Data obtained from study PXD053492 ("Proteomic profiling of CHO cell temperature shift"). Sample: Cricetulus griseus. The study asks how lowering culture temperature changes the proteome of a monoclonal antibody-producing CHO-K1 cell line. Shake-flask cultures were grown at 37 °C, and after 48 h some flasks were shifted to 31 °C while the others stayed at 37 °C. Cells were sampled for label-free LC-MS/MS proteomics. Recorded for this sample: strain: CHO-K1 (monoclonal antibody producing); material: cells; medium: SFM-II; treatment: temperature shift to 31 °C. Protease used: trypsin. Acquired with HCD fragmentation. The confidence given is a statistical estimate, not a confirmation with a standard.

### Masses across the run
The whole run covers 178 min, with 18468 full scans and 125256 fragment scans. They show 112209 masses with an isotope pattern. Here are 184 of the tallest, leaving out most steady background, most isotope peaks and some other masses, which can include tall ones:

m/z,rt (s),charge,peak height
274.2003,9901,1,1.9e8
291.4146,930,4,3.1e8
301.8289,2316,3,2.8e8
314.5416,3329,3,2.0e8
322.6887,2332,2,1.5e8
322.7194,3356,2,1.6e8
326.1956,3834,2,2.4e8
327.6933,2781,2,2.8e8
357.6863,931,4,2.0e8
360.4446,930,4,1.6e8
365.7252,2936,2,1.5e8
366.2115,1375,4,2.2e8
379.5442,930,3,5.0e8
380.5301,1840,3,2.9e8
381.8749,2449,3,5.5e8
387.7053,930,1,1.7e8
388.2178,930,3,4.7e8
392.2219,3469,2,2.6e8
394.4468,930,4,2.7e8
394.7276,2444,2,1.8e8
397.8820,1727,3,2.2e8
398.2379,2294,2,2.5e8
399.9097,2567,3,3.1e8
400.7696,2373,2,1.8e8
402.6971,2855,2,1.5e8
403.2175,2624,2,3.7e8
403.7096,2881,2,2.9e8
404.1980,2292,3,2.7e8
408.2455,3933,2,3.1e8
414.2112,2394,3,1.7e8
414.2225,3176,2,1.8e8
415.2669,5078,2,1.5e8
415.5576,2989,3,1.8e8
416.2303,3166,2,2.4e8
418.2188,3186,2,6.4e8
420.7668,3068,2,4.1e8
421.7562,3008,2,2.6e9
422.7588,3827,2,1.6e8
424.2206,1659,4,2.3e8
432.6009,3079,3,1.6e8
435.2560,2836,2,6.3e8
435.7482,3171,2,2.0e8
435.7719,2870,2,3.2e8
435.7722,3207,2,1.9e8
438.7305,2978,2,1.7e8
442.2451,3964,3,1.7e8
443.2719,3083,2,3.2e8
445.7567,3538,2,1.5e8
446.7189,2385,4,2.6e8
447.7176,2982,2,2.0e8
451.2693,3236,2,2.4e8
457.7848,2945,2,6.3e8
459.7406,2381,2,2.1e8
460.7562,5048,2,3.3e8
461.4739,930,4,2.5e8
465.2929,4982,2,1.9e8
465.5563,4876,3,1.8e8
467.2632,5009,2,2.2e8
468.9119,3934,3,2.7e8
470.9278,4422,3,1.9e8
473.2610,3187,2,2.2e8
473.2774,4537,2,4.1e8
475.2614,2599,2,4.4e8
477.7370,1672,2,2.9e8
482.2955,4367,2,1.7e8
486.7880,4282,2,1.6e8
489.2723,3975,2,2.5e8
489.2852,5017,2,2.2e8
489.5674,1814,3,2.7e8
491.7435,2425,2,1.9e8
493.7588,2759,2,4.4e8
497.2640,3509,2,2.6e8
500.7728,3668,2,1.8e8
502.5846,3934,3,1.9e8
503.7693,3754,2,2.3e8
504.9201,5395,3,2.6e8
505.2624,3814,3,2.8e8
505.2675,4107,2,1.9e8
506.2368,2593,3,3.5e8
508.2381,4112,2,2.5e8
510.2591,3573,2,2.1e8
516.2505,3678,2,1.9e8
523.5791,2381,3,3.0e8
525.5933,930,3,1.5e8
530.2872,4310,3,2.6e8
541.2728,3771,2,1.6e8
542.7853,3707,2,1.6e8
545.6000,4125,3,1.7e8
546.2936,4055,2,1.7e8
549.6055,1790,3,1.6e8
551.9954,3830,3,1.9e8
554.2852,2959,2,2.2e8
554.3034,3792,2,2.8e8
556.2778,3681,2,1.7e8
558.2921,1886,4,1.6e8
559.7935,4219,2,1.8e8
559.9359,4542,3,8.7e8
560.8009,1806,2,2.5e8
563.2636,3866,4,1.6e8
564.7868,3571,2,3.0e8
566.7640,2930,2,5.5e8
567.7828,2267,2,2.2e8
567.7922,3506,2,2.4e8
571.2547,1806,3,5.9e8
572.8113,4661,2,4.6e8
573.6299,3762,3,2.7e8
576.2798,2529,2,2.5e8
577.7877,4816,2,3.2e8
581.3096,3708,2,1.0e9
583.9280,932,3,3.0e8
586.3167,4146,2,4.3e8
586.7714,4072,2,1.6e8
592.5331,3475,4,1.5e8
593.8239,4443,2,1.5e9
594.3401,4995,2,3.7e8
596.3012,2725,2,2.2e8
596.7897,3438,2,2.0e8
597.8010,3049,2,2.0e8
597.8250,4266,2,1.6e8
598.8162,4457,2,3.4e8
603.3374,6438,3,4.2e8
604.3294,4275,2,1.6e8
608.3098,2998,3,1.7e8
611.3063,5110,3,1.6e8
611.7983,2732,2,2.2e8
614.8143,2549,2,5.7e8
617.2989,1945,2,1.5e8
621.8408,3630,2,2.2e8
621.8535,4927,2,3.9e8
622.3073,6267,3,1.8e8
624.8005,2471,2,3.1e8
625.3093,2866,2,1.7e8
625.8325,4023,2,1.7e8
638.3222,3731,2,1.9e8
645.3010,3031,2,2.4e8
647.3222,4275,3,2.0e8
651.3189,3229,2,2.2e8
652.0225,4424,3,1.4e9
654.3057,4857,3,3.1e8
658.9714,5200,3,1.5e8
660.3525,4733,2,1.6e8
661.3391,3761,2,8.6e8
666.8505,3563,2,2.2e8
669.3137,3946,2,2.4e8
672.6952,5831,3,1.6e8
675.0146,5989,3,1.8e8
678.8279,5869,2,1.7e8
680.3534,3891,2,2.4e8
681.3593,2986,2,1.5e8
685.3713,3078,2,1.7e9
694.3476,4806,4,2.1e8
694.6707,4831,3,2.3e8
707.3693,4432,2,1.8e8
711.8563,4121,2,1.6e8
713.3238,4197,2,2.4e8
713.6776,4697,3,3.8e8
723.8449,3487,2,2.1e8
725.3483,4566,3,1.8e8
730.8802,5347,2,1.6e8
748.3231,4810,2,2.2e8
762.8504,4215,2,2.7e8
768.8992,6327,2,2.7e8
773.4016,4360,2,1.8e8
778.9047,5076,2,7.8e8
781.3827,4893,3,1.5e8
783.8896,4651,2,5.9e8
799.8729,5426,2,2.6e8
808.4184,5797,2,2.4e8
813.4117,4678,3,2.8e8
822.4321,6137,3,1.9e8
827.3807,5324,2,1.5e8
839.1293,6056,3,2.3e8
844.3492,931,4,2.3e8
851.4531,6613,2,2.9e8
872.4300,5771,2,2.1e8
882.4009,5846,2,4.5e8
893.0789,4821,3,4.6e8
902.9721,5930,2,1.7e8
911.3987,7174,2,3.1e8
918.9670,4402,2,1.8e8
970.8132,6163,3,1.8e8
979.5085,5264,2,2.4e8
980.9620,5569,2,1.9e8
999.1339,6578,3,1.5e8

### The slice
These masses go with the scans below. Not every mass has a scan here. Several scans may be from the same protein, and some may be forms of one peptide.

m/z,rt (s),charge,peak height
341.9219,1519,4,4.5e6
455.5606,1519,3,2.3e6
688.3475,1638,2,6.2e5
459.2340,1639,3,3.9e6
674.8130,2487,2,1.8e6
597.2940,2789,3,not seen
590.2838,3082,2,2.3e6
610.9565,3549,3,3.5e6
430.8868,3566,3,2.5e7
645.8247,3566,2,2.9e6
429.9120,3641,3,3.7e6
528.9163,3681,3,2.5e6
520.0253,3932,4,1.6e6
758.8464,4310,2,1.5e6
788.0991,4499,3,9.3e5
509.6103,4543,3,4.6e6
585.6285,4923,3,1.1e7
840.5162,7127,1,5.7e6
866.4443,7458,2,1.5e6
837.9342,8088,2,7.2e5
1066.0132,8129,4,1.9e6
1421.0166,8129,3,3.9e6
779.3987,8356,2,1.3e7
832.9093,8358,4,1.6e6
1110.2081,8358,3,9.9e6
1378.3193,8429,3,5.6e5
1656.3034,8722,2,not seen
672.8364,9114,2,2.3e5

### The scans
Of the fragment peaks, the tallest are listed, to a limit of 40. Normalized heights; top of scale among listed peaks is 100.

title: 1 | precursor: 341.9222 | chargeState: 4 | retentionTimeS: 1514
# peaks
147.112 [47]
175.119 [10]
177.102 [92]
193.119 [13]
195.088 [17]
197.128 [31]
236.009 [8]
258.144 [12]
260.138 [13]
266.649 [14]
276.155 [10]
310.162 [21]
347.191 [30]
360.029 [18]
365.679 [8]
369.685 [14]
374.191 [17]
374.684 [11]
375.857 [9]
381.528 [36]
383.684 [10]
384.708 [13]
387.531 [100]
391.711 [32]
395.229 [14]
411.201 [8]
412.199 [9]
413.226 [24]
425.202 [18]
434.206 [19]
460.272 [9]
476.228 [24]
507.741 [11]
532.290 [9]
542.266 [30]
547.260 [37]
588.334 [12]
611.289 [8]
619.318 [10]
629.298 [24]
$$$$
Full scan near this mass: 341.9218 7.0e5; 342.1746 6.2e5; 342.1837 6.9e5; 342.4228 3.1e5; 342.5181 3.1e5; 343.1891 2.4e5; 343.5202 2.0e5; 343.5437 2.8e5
Possible peptides:
  AFGRGGAESHTFK: 0.90
Identified fragments: 147.112 is y1 | 266.649 is y4^2+ | 310.162 is y5^2+ | 365.679 is y6-H2O^2+ | 374.684 is y6^2+ | 395.229 is y3 | 532.290 is y4 | 619.318 is y5

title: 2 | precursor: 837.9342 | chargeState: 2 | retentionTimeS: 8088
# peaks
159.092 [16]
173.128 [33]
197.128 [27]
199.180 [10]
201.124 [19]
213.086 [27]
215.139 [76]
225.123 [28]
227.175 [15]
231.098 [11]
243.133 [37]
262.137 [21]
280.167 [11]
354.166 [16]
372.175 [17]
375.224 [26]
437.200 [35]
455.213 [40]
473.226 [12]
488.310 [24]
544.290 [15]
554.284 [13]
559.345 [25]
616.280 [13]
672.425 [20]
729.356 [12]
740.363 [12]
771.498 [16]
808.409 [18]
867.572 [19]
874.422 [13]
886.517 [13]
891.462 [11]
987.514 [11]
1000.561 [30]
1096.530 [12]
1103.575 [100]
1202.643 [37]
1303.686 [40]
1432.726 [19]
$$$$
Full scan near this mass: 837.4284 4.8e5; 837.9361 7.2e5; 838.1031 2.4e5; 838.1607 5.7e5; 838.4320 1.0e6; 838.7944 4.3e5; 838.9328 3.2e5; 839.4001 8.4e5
Possible peptides:
  ELETVCNDVLALLDK: 0.99
Identified fragments: 173.128 is int TV-CO | 199.180 is int LL-CO | 201.124 is int TV | 213.086 is int ET-H2O | 215.139 is a2 | 225.123 is b2-H2O | 227.175 is int LL | 231.098 is int ET | 243.133 is b2 | 262.137 is y2 | 354.166 is b3-H2O | 372.175 is b3 | 375.224 is y3 | 455.213 is b4-H2O | 473.226 is b4 | 488.310 is y4 | 554.284 is b5-H2O | 559.345 is y5 | 672.425 is y6 | 771.498 is y7 | 886.517 is y8 | 1000.561 is y9 | 1103.575 is y10 | 1202.643 is y11 | 1303.686 is y12 | 1432.726 is y13

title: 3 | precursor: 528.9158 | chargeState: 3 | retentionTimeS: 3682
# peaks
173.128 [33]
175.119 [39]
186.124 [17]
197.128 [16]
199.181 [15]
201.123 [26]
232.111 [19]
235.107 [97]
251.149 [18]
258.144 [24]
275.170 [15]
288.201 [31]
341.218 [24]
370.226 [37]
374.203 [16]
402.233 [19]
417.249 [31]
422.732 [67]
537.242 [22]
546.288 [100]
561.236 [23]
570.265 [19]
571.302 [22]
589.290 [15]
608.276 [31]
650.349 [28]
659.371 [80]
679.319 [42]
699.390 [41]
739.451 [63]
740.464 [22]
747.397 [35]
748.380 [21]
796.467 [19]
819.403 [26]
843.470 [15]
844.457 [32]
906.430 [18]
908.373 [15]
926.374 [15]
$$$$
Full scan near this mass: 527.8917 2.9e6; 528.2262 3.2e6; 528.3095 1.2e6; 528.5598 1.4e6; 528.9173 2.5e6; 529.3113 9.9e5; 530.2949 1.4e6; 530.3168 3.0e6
Possible peptides:
  DQHGVAASC[+57.0215]LEELR: 0.99
Identified fragments: 175.119 is y1 | 288.201 is y2 | 417.249 is y3 | 537.242 is b5 | 546.288 is y4 | 608.276 is b6 | 659.371 is y5 | 679.319 is b7 | 819.403 is y6 | 906.430 is y7 | 908.373 is b9-H2O | 926.374 is b9

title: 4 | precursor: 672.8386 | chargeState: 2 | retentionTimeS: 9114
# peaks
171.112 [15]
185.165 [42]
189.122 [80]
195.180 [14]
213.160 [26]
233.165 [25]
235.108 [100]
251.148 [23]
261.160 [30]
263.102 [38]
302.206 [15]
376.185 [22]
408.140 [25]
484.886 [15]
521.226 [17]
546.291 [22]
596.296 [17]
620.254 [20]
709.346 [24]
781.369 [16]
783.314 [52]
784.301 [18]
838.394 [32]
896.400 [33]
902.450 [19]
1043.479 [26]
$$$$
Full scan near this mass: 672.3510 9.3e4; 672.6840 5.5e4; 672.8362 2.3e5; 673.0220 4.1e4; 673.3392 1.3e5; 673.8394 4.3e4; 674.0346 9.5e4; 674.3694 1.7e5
Possible peptides:
  DFLDEYIFLAV: 0.99
Identified fragments: 171.112 is y2-H2O | 189.122 is y2 | 233.165 is int FL-CO | 235.108 is a2 | 261.160 is int FL | 263.102 is b2 | 302.206 is y3 | 376.185 is b3 | 408.140 is int DEY | 521.226 is int LDEY | 620.254 is b5 | 783.314 is b6 | 896.400 is b7

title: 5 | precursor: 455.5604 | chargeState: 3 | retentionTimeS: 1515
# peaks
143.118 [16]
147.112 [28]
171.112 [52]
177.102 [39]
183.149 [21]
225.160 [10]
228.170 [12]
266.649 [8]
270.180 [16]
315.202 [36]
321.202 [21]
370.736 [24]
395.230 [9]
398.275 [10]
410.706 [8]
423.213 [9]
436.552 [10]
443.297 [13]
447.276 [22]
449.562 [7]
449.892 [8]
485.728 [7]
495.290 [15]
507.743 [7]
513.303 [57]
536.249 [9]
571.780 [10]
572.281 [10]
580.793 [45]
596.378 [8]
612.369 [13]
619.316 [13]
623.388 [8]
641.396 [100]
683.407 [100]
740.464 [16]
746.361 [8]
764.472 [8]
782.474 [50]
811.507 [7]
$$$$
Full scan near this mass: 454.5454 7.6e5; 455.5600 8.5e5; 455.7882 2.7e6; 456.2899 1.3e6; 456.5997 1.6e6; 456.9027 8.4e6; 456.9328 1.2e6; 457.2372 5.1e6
The same neutral mass as scan 1, at another charge and at about the same time. Shared peaks include scan 1's y1, y3, y4^2+ and y5.
Possible peptides:
  AFGRGGAESHTFK: 0.90
Identified fragments: 147.112 is y1 | 266.649 is y4^2+ | 395.230 is y3 | 449.562 is prec-H2O^3+ | 449.892 is prec-NH3^3+ | 485.728 is b10^2+ | 536.249 is b11^2+ | 619.316 is y5 | 746.361 is b8
Looks chimeric with: KVAVPTPAK (2+), giving 228.170 is b2 | 315.202 is y3 | 398.275 is b4 | 513.303 is y5 | 596.378 is b6 | 612.369 is y6 | 683.407 is y7 | 782.474 is y8

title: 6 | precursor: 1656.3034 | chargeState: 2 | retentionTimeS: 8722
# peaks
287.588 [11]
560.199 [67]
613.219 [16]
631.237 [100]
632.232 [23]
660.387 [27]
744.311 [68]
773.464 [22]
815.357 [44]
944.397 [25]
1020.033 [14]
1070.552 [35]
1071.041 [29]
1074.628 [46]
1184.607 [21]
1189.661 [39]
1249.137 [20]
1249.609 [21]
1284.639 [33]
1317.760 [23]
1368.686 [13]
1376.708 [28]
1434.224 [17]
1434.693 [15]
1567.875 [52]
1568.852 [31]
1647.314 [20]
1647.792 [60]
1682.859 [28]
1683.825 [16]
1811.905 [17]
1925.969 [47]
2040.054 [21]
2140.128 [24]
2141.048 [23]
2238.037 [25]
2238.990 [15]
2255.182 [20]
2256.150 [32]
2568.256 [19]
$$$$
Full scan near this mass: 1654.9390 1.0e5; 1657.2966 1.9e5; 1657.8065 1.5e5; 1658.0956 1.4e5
Possible peptides:
  [-17.0265]-QAFDDAIAELDTLNEDSYKDSTLIMQLLR: 0.99
Identified fragments: 560.199 is b5 | 613.219 is b6-H2O | 631.237 is b6 | 660.387 is y5 | 744.311 is b7 | 773.464 is y6 | 815.357 is b8 | 944.397 is b9 | 1020.033 is y17^2+ | 1070.552 is y18^2+ | 1074.628 is y9 | 1184.607 is y20^2+ | 1189.661 is y10 | 1249.137 is y21^2+ | 1284.639 is y22^2+ | 1317.760 is y11 | 1376.708 is y24^2+ | 1434.224 is y25^2+ | 1567.875 is y13 | 1647.314 is prec-H2O^2+ | 1647.792 is prec-NH3^2+ | 1682.859 is y14 | 1811.905 is y15 | 1925.969 is y16 | 2140.128 is y18 | 2568.256 is y22

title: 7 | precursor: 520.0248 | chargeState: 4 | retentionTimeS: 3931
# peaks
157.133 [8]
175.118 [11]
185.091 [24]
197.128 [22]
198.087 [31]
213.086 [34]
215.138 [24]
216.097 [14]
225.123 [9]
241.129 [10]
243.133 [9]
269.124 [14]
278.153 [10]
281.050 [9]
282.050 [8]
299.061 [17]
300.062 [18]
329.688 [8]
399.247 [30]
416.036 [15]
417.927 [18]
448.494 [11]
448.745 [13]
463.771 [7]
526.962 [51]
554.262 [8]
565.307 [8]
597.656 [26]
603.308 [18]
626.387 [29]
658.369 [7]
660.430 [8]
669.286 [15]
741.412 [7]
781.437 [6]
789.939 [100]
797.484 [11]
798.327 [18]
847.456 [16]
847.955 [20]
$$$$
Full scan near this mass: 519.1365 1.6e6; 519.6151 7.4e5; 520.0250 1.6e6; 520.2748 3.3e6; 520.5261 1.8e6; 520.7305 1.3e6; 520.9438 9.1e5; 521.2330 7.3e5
Possible peptides:
  GASAPDPDDVRPLKPC[+57.0215]LLR: 0.90
Identified fragments: 175.118 is y1 | 185.091 is int PD-CO | 198.087 is b3-H2O | 213.086 is int PD | 216.097 is b3 | 269.124 is b4-H2O | 329.688 is y5^2+ | 417.927 is y10^3+ | 526.962 is y13^3+ | 565.307 is y14^3+ | 597.656 is y15^3+ | 626.387 is y10^2+ | 658.369 is y5 | 741.412 is y12^2+ | 789.939 is y13^2+ | 847.456 is y14^2+ | 847.955 is y14^2+ 13C

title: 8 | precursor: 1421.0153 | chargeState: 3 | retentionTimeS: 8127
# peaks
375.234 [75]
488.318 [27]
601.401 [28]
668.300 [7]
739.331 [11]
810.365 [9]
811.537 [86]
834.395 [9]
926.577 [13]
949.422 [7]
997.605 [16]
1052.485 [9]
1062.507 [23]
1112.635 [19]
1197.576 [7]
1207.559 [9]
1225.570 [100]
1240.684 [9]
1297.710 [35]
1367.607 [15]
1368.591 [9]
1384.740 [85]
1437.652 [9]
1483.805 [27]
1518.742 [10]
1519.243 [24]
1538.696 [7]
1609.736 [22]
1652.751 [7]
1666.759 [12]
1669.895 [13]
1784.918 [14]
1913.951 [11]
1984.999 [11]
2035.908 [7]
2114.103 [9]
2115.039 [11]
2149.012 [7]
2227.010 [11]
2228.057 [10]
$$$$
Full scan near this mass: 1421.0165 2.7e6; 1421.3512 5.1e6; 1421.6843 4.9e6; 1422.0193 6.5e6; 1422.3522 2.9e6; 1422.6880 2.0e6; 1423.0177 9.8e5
Possible peptides:
  KSDLFQDDLYPDTAGPEAALEAEDWVSGQDADPILISLR: 0.99
Identified fragments: 375.234 is y3 | 488.318 is y4 | 601.401 is y5 | 811.537 is y7 | 834.395 is b7 | 949.422 is b8 | 997.605 is y9 | 1062.507 is b9 | 1112.635 is y10 | 1197.576 is a10 | 1207.559 is b10-H2O | 1225.570 is b10 | 1240.684 is y11 | 1297.710 is y12 | 1384.740 is y13 | 1437.652 is b12 | 1483.805 is y14 | 1518.742 is y29^2+ | 1519.243 is y29^2+ 13C | 1538.696 is b13 | 1609.736 is b14 | 1666.759 is b15 | 1669.895 is y15 | 1784.918 is y16 | 1913.951 is y17 | 1984.999 is y18

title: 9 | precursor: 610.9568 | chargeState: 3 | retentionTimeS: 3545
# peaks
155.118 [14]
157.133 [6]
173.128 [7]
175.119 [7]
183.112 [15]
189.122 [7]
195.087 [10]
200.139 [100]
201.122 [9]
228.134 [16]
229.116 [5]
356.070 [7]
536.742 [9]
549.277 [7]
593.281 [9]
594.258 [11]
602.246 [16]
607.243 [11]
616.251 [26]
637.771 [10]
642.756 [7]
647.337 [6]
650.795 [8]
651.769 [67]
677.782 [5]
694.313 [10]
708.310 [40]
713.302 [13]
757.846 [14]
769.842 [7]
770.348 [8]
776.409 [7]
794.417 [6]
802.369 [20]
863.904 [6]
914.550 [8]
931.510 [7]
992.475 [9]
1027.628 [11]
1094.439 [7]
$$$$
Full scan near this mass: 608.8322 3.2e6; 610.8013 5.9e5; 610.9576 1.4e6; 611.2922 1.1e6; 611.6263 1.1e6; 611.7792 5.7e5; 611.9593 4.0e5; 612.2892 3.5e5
Possible peptides:
  NIDDGTSDRPYSHALVA: 0.45
  NLTEQNSYSNIPHEGK: 0.10
Identified fragments, assuming the first: 189.122 is y2 | 200.139 is a2 | 228.134 is b2 | 616.251 is b6 | 802.369 is y15^2+

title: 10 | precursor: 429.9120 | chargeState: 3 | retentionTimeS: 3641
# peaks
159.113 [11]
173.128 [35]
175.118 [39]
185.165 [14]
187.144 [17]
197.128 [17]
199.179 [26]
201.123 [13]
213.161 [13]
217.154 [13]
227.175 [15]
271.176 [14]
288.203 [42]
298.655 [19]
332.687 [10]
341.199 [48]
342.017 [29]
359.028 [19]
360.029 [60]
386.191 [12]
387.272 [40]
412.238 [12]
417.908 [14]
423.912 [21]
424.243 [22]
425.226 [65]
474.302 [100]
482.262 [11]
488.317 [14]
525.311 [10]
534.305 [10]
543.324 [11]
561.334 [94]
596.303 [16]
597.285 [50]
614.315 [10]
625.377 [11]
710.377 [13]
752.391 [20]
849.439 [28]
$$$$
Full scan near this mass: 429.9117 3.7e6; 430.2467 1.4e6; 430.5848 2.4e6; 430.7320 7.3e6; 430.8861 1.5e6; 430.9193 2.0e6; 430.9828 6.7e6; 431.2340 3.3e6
Possible peptides:
  QLKEDLSSVIR: 0.99
Identified fragments: 173.128 is int LS-CO | 175.118 is y1 | 185.165 is int VI-CO | 201.123 is int LS | 213.161 is int VI | 271.176 is y2-NH3 | 288.203 is y2 | 298.655 is b5-H2O^2+ | 387.272 is y3 | 423.912 is prec-H2O^3+ | 424.243 is prec-NH3^3+ | 474.302 is y4 | 482.262 is b4-NH3 | 543.324 is y5-H2O | 561.334 is y5 | 596.303 is b5-H2O | 597.285 is b5-NH3 | 614.315 is b5 | 710.377 is b6-NH3

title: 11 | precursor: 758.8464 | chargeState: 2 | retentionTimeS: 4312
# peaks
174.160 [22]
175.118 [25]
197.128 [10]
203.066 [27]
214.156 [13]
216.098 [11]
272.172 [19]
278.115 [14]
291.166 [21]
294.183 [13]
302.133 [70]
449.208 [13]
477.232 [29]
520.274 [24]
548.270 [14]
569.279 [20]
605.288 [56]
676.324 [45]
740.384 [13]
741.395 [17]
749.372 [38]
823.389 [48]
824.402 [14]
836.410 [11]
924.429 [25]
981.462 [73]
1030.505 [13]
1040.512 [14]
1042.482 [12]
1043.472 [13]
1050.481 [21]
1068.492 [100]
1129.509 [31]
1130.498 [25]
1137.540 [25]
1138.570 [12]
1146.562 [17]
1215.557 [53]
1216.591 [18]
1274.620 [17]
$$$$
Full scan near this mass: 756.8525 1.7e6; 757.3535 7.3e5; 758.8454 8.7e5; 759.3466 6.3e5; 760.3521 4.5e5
Possible peptides:
  SDVFSGTFAGAGESGK: 0.99
Identified fragments: 203.066 is b2 | 291.166 is y3 | 302.133 is b3 | 449.208 is b4 | 477.232 is y5 | 548.270 is y6 | 605.288 is y7 | 676.324 is y8 | 823.389 is y9 | 924.429 is y10 | 981.462 is y11 | 1050.481 is y12-H2O | 1068.492 is y12 | 1215.557 is y13

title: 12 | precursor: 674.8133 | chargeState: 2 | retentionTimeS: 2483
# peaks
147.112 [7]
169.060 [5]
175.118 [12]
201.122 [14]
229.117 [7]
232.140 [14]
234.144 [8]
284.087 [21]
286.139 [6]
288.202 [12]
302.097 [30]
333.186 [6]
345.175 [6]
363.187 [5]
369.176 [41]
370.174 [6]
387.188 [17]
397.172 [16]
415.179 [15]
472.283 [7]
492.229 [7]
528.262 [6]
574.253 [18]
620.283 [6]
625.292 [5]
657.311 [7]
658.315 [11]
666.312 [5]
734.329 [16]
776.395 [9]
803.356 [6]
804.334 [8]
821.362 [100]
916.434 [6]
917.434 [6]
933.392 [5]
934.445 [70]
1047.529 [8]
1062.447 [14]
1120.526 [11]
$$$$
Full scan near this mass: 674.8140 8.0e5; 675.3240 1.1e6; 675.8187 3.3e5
Possible peptides:
  EGDILSNQEESK: 0.99
Identified fragments: 147.112 is y1 | 169.060 is b2-H2O | 201.122 is int LS | 229.117 is int DI | 234.144 is y2 | 284.087 is b3-H2O | 286.139 is int GDI | 302.097 is b3 | 345.175 is y3-H2O | 363.187 is y3 | 387.188 is a4 | 397.172 is b4-H2O | 415.179 is b4 | 492.229 is y4 | 528.262 is b5 | 620.283 is y5 | 734.329 is y6 | 803.356 is y7-H2O | 804.334 is y7-NH3 | 821.362 is y7 | 916.434 is y8-H2O | 917.434 is y8-H2O 13C | 934.445 is y8 | 1047.529 is y9

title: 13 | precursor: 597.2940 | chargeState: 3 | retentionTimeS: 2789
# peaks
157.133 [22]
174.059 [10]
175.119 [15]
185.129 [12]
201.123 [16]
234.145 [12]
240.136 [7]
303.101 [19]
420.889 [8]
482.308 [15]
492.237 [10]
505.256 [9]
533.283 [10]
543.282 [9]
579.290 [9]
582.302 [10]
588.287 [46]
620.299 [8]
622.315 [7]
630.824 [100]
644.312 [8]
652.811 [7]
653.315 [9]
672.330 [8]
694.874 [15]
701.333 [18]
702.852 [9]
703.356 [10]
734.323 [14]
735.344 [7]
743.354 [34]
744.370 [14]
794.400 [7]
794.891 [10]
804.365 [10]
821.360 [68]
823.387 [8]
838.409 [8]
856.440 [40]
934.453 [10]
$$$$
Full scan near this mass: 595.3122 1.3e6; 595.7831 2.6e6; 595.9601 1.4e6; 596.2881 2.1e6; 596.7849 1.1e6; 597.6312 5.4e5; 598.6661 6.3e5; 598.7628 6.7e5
Against scan 12, the neutral mass is about 441.25 Da heavier. Recurring here: that scan's y2, y4, y6, y7 and y8. Shifted by that mass: that scan's b3 to 743.354 (b7 here), b4 to 856.440 (b8 here).
Possible peptides:
  ALEKEGDILSNQEESK: 0.99
Identified fragments: 157.133 is a2 | 185.129 is b2 | 234.145 is y2 | 492.237 is y4 | 620.299 is y5 | 734.323 is y6 | 743.354 is b7 | 821.360 is y7 | 856.440 is b8 | 934.453 is y8

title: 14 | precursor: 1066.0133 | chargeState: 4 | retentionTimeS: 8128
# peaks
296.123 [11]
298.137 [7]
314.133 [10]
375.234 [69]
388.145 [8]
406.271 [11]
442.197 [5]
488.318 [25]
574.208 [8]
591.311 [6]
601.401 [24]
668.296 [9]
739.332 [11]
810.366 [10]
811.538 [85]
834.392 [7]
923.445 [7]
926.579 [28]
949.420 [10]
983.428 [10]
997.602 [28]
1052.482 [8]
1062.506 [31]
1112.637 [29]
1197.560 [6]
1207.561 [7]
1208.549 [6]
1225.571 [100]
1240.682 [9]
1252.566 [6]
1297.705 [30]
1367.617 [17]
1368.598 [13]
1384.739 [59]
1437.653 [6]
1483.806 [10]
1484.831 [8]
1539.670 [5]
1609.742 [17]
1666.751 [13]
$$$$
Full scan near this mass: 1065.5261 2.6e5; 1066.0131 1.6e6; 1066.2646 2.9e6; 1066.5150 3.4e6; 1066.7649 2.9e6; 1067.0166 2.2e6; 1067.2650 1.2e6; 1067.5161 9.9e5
Same neutral mass as scan 8, in a different charge state and at about the same time. The peaks in common include that scan's y5, y7, y9, y10, y11, y12, y13 and y14.
Possible peptides:
  KSDLFQDDLYPDTAGPEAALEAEDWVSGQDADPILISLR: 0.99
Identified fragments: 298.137 is int PEA | 314.133 is b3-NH3 | 375.234 is y3 | 388.145 is int SGQD | 406.271 is y7^2+ | 488.318 is y4 | 591.311 is b5 | 601.401 is y5 | 811.538 is y7 | 834.392 is b7 | 949.420 is b8 | 997.602 is y9 | 1062.506 is b9 | 1112.637 is y10 | 1207.561 is b10-H2O | 1208.549 is b10-NH3 | 1225.571 is b10 | 1240.682 is y11 | 1297.705 is y12 | 1384.739 is y13 | 1437.653 is b12 | 1483.806 is y14 | 1609.742 is b14 | 1666.751 is b15

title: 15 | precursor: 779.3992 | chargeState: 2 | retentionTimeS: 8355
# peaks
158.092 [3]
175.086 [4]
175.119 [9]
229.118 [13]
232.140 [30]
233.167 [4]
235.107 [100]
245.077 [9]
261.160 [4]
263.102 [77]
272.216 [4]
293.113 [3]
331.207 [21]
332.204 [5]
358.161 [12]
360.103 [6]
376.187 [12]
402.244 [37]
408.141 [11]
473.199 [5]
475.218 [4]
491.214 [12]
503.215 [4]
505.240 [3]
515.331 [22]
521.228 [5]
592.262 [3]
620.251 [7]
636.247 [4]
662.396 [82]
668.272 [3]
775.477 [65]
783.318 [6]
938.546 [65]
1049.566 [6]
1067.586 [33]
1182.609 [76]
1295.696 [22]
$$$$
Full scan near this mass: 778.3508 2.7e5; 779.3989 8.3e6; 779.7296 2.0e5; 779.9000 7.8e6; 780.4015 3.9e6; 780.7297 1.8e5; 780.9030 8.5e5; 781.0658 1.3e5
Relative to scan 4, the neutral mass is about 213.12 Da heavier. Recurring here: scan 4's b2, b3, b5 and b6. Moved by the same mass: that scan's y2 to 402.244 (y4 here), y3 to 515.331 (y5 here).
Possible peptides:
  DFLDEYIFLAVGR: 0.99
Identified fragments: 158.092 is y1-NH3 | 175.119 is y1 | 229.118 is int LD | 232.140 is y2 | 235.107 is a2 | 245.077 is int DE | 261.160 is int FL | 263.102 is b2 | 293.113 is int EY | 331.207 is y3 | 358.161 is int LDE | 376.187 is b3 | 402.244 is y4 | 408.141 is int DEY | 473.199 is b4-H2O | 491.214 is b4 | 515.331 is y5 | 592.262 is a5 | 620.251 is b5 | 662.396 is y6 | 775.477 is y7 | 783.318 is b6 | 938.546 is y8 | 1049.566 is y9-H2O | 1067.586 is y9 | 1182.609 is y10 | 1295.696 is y11

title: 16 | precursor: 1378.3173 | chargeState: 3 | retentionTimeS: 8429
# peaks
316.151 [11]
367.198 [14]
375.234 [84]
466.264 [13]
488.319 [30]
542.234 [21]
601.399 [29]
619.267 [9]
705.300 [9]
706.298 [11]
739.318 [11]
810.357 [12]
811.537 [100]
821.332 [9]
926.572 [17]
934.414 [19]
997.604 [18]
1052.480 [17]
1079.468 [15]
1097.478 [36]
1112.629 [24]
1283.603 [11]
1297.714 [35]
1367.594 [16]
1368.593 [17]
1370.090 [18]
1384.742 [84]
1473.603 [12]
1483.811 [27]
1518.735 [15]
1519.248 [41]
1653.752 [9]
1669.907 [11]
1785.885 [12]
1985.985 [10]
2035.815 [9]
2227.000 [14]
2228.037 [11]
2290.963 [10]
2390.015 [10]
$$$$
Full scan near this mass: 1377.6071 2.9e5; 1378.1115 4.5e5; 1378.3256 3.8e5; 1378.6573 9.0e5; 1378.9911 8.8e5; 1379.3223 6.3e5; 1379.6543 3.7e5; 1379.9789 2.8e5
Compared with scan 8, the neutral mass is about 128.09 Da lighter. The peaks in common include that scan's y7, y9, y10, y12, y13, y14, y15 and y29^2+. Shifted by that mass: that scan's b7 to 706.298 (b6 here), b8 to 821.332 (b7 here), b9 to 934.414 (b8 here), b10 to 1097.478 (b9 here).
Possible peptides:
  SDLFQDDLYPDTAGPEAALEAEDWVSGQDADPILISLR: 0.90
Identified fragments: 316.151 is b3 | 375.234 is y3 | 488.319 is y4 | 601.399 is y5 | 706.298 is b6 | 811.537 is y7 | 821.332 is b7 | 926.572 is y8 | 934.414 is b8 | 997.604 is y9 | 1079.468 is b9-H2O | 1097.478 is b9 | 1112.629 is y10 | 1297.714 is y12 | 1384.742 is y13 | 1483.811 is y14 | 1518.735 is y29^2+ | 1519.248 is y29^2+ 13C | 1669.907 is y15

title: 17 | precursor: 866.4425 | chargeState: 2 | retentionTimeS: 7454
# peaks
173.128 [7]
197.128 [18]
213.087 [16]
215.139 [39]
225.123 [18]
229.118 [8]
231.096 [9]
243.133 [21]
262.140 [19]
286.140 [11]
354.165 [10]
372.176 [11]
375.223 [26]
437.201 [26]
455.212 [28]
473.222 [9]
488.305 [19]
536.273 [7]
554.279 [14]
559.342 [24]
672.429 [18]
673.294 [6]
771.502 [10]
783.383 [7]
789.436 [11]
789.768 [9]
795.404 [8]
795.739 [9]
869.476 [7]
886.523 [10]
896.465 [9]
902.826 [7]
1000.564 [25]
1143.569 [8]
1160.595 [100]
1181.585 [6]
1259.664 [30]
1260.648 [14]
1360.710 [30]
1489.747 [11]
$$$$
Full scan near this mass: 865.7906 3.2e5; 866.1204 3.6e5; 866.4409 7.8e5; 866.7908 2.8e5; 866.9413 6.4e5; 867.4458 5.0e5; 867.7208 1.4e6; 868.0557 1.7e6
Against scan 2, the neutral mass is about 57.02 Da heavier. The peaks in common include that scan's y2, y3, y4, y5, y6, y7, y8 and y9. Moved by the same mass: that scan's y10 to 1160.595, y11 to 1259.664, y12 to 1360.710, y13 to 1489.747.
Possible peptides:
  ELETVC[+57.0215]NDVLALLDK: 0.99
Identified fragments: 213.087 is int ET-H2O | 215.139 is a2 | 225.123 is b2-H2O | 229.118 is int LD | 231.096 is int ET | 243.133 is b2 | 262.140 is y2 | 354.165 is b3-H2O | 372.176 is b3 | 375.223 is y3 | 455.212 is b4-H2O | 473.222 is b4 | 488.305 is y4 | 554.279 is b5-H2O | 559.342 is y5 | 672.429 is y6 | 771.502 is y7 | 886.523 is y8 | 1000.564 is y9 | 1143.569 is y10-NH3 | 1160.595 is y10 | 1259.664 is y11 | 1360.710 is y12 | 1489.747 is y13

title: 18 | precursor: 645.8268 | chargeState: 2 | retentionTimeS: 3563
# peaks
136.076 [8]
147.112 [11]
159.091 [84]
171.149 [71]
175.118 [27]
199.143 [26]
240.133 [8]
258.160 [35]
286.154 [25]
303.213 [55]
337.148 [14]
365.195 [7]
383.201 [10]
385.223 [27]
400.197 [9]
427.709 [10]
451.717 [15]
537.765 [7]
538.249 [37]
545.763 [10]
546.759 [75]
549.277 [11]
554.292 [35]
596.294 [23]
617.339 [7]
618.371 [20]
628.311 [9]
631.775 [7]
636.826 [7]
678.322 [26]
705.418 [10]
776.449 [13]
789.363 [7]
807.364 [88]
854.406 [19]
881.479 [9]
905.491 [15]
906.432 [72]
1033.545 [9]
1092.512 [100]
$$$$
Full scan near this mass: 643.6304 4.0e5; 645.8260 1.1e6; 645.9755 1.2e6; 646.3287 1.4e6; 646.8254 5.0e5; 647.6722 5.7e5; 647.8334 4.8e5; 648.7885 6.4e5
Possible peptides:
  VVWVEEMDKR: 0.99
Identified fragments: 159.091 is imm(W) | 171.149 is a2 | 175.118 is y1 | 199.143 is b2 | 258.160 is int VW-CO | 286.154 is int VW | 303.213 is y2 | 385.223 is b3 | 538.249 is y8-NH3^2+ | 546.759 is y8^2+ | 549.277 is y4 | 596.294 is y9^2+ | 636.826 is prec-H2O^2+ | 678.322 is y5 | 807.364 is y6 | 906.432 is y7 | 1092.512 is y8

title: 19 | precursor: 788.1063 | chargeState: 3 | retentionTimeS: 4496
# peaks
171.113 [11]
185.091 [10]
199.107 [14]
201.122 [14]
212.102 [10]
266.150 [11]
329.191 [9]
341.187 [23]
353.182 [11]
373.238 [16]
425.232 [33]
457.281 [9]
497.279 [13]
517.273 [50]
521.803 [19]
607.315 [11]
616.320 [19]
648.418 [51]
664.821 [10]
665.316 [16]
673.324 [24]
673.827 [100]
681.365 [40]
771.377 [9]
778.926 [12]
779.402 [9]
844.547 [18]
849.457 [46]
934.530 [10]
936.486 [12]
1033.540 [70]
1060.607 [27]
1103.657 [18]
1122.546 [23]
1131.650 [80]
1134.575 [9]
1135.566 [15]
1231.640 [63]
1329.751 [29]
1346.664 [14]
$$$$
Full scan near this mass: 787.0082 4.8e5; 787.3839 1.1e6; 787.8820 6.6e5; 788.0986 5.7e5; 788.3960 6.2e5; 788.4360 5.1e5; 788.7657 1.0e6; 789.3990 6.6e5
Possible peptides:
  RPLPALPVSEAPTPSPAPSPAPGR: 0.90
Identified fragments: 171.113 is int PT-CO | 185.091 is int PS | 199.107 is int PT | 266.150 is int PAP | 329.191 is y3 | 341.187 is y7^2+ | 353.182 is int PSPA | 373.238 is b7^2+ | 425.232 is y9^2+ | 457.281 is b9-H2O^2+ | 497.279 is y5 | 517.273 is y11^2+ | 521.803 is b10-H2O^2+ | 607.315 is y13-H2O^2+ | 616.320 is y13^2+ | 648.418 is b6 | 681.365 is y7 | 844.547 is b8 | 849.457 is y9 | 936.486 is y10 | 1033.540 is y11 | 1060.607 is b10 | 1103.657 is a11 | 1131.650 is b11 | 1134.575 is y12 | 1231.640 is y13 | 1329.751 is b13

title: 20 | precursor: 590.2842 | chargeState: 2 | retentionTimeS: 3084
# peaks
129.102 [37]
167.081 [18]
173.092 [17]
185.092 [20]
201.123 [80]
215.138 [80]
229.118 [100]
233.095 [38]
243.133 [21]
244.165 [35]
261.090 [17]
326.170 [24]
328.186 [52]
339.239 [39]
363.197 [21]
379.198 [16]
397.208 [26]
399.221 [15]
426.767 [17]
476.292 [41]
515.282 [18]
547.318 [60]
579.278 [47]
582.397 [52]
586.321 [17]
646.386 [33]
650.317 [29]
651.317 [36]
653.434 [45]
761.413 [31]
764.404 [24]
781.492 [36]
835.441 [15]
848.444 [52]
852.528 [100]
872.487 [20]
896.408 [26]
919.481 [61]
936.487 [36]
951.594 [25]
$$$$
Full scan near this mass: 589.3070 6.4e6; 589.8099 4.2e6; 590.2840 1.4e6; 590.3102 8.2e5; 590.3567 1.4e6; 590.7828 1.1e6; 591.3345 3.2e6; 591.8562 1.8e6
Possible peptides:
  EMASDVALTSR: 0.99
Identified fragments: 233.095 is a2 | 261.090 is b2 | 363.197 is y3 | 547.318 is y5 | 646.386 is y6 | 761.413 is y7 | 848.444 is y8 | 919.481 is y9
Looks chimeric with: DLVAQAPLKPK (2+), giving 229.118 is b2 | 244.165 is y2 | 328.186 is b3 | 399.221 is b4 | 582.397 is y5 | 653.434 is y6 | 781.492 is y7 | 852.528 is y8 | 951.594 is y9

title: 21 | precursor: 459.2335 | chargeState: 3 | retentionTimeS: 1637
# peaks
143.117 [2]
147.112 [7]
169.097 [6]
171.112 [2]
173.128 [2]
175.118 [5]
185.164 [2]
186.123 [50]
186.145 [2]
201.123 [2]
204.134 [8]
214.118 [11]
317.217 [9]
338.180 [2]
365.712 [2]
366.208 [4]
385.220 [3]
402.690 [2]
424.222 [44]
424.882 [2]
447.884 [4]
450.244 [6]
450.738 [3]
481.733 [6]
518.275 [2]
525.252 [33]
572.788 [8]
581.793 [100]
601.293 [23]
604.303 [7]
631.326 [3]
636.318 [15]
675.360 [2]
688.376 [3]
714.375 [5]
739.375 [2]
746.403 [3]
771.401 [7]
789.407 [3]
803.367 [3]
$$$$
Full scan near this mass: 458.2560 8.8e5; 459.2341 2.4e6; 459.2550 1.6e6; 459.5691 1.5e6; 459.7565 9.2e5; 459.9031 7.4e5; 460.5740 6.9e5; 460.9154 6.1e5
Possible peptides:
  NVLSDSRPASSSR: 0.99
Identified fragments: 169.097 is int PA | 173.128 is int LS-CO | 175.118 is y1 | 186.123 is a2 | 201.123 is int LS | 214.118 is b2 | 424.222 is y8^2+ | 481.733 is y9^2+ | 525.252 is y10^2+ | 572.788 is y11-H2O^2+ | 581.793 is y11^2+ | 601.293 is b12^2+ | 604.303 is y6 | 631.326 is y12^2+

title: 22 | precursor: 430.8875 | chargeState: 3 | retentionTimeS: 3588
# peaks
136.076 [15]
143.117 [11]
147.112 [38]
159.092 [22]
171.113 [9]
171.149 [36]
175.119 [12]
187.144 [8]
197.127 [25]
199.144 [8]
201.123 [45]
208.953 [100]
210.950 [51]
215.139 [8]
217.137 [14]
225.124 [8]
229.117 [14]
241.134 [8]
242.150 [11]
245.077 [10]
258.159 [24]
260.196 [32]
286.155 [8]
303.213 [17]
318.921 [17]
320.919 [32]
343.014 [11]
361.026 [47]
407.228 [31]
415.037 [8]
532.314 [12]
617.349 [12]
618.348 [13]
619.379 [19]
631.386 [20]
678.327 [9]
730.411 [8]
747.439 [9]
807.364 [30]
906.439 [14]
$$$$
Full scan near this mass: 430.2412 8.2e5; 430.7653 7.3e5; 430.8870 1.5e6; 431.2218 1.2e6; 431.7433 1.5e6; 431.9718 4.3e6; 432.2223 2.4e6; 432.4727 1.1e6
Same neutral mass as scan 18, in a different charge state and at about the same time. Shared peaks include scan 18's b2, y1, y2, y5, y6 and y7.
Possible peptides:
  VVWVEEMDKR: 0.99
Identified fragments: 159.092 is imm(W) | 171.149 is a2 | 175.119 is y1 | 199.144 is b2 | 303.213 is y2 | 678.327 is y5 | 807.364 is y6 | 906.439 is y7

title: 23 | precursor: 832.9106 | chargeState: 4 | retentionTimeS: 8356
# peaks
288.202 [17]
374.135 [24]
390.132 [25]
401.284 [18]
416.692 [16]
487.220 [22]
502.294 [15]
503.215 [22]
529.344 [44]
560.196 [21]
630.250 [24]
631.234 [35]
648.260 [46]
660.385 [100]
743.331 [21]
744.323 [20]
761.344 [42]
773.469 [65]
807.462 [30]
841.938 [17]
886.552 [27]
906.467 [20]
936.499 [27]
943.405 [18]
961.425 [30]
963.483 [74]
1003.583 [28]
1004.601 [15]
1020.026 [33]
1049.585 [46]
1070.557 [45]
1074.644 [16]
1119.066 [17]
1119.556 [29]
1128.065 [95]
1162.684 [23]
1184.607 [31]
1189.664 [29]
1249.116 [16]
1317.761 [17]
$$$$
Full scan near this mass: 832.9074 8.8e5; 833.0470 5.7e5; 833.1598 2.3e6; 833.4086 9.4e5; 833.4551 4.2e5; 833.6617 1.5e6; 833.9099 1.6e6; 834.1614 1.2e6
Against scan 6, the neutral mass is about 17.02 Da heavier. Recurring here: that scan's y6, y9, y10, y11, y17^2+, y18^2+, y20^2+ and y21^2+. Moved by the same mass: scan 6's b6 to 648.260, b7 to 761.344, b9 to 961.425.
Possible peptides:
  QAFDDAIAELDTLNEDSYKDSTLIMQLLR: 0.99
Identified fragments: 288.202 is y2 | 401.284 is y3 | 529.344 is y4 | 560.196 is b5-NH3 | 630.250 is b6-H2O | 631.234 is b6-NH3 | 648.260 is b6 | 660.385 is y5 | 743.331 is b7-H2O | 744.323 is b7-NH3 | 761.344 is b7 | 773.469 is y6 | 841.938 is y14^2+ | 886.552 is y7 | 906.467 is y15^2+ | 943.405 is b9-H2O | 961.425 is b9 | 963.483 is y16^2+ | 1020.026 is y17^2+ | 1070.557 is y18^2+ | 1074.644 is y9 | 1119.066 is y19-H2O^2+ | 1119.556 is y19-NH3^2+ | 1128.065 is y19^2+ | 1184.607 is y20^2+ | 1189.664 is y10 | 1249.116 is y21^2+ | 1317.761 is y11

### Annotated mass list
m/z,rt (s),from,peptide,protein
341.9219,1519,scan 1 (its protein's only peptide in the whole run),AFGRGGAESHTFK,Cysteine-rich protein 1 (G3ILM1) (rests on one peptide)
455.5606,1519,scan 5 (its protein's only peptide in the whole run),AFGRGGAESHTFK,Cysteine-rich protein 1 (G3ILM1) (rests on one peptide)
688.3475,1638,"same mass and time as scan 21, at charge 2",NVLSDSRPASSSR,Coro1b
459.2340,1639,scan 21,NVLSDSRPASSSR,Coro1b
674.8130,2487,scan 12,EGDILSNQEESK,Dffa
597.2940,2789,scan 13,ALEKEGDILSNQEESK,Dffa
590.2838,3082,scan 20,EMASDVALTSR,Dffa
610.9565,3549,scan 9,NIDDGTSDRPYSHALVA (only a guess),"Rpl27, if the peptide is right"
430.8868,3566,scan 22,VVWVEEMDKR,Ddx3x
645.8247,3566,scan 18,VVWVEEMDKR,Ddx3x
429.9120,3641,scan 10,QLKEDLSSVIR,Dffa
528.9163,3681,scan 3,DQHGVAASC[+57.0215]LEELR,Dffa
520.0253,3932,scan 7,GASAPDPDDVRPLKPC[+57.0215]LLR,Dffa
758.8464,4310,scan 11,SDVFSGTFAGAGESGK,Coro1b
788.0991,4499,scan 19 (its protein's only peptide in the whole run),RPLPALPVSEAPTPSPAPSPAPGR,Embryonal Fyn-associated substrate (G3HRF3) (rests on one peptide)
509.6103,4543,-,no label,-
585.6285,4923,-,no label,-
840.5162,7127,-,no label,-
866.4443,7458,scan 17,ELETVC[+57.0215]NDVLALLDK,Ywhah
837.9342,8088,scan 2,ELETVCNDVLALLDK,Ywhah
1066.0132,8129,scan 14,KSDLFQDDLYPDTAGPEAALEAEDWVSGQDADPILISLR,Coro1b
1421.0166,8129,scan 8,KSDLFQDDLYPDTAGPEAALEAEDWVSGQDADPILISLR,Coro1b
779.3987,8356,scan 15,DFLDEYIFLAVGR,Ddx3x
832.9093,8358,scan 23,QAFDDAIAELDTLNEDSYKDSTLIMQLLR,Ywhah
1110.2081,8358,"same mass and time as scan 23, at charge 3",QAFDDAIAELDTLNEDSYKDSTLIMQLLR,Ywhah
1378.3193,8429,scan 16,SDLFQDDLYPDTAGPEAALEAEDWVSGQDADPILISLR,Coro1b
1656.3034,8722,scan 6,[-17.0265]-QAFDDAIAELDTLNEDSYKDSTLIMQLLR,Ywhah
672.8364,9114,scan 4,DFLDEYIFLAV,Ddx3x

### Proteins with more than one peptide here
- Scans 2, 6, 17 and 23: 2 peptides of 14-3-3 protein eta isoform X2 (Ywhah, A0A3L7INR8). These scans cover residues 92-106 and 199-227 of its 246 residues.
- Scans 3, 7, 10, 12, 13 and 20: 6 peptides of DNA fragmentation factor subunit alpha (Dffa, A0A8C2MJP3). These scans cover residues 6-24, 30-43, 130-140, 198-213 and 230-240 of its 331 residues.
- Scans 4, 15, 18 and 22: 3 peptides of RNA helicase (Ddx3x, G3GSH5). These scans cover residues 395-407 and 419-428 of its 662 residues.
- Scans 8, 11, 14, 16 and 21: 4 peptides of Coronin (Coro1b, G3I3Z5). These scans cover residues 355-393, 410-422 and 432-447 of its 484 residues.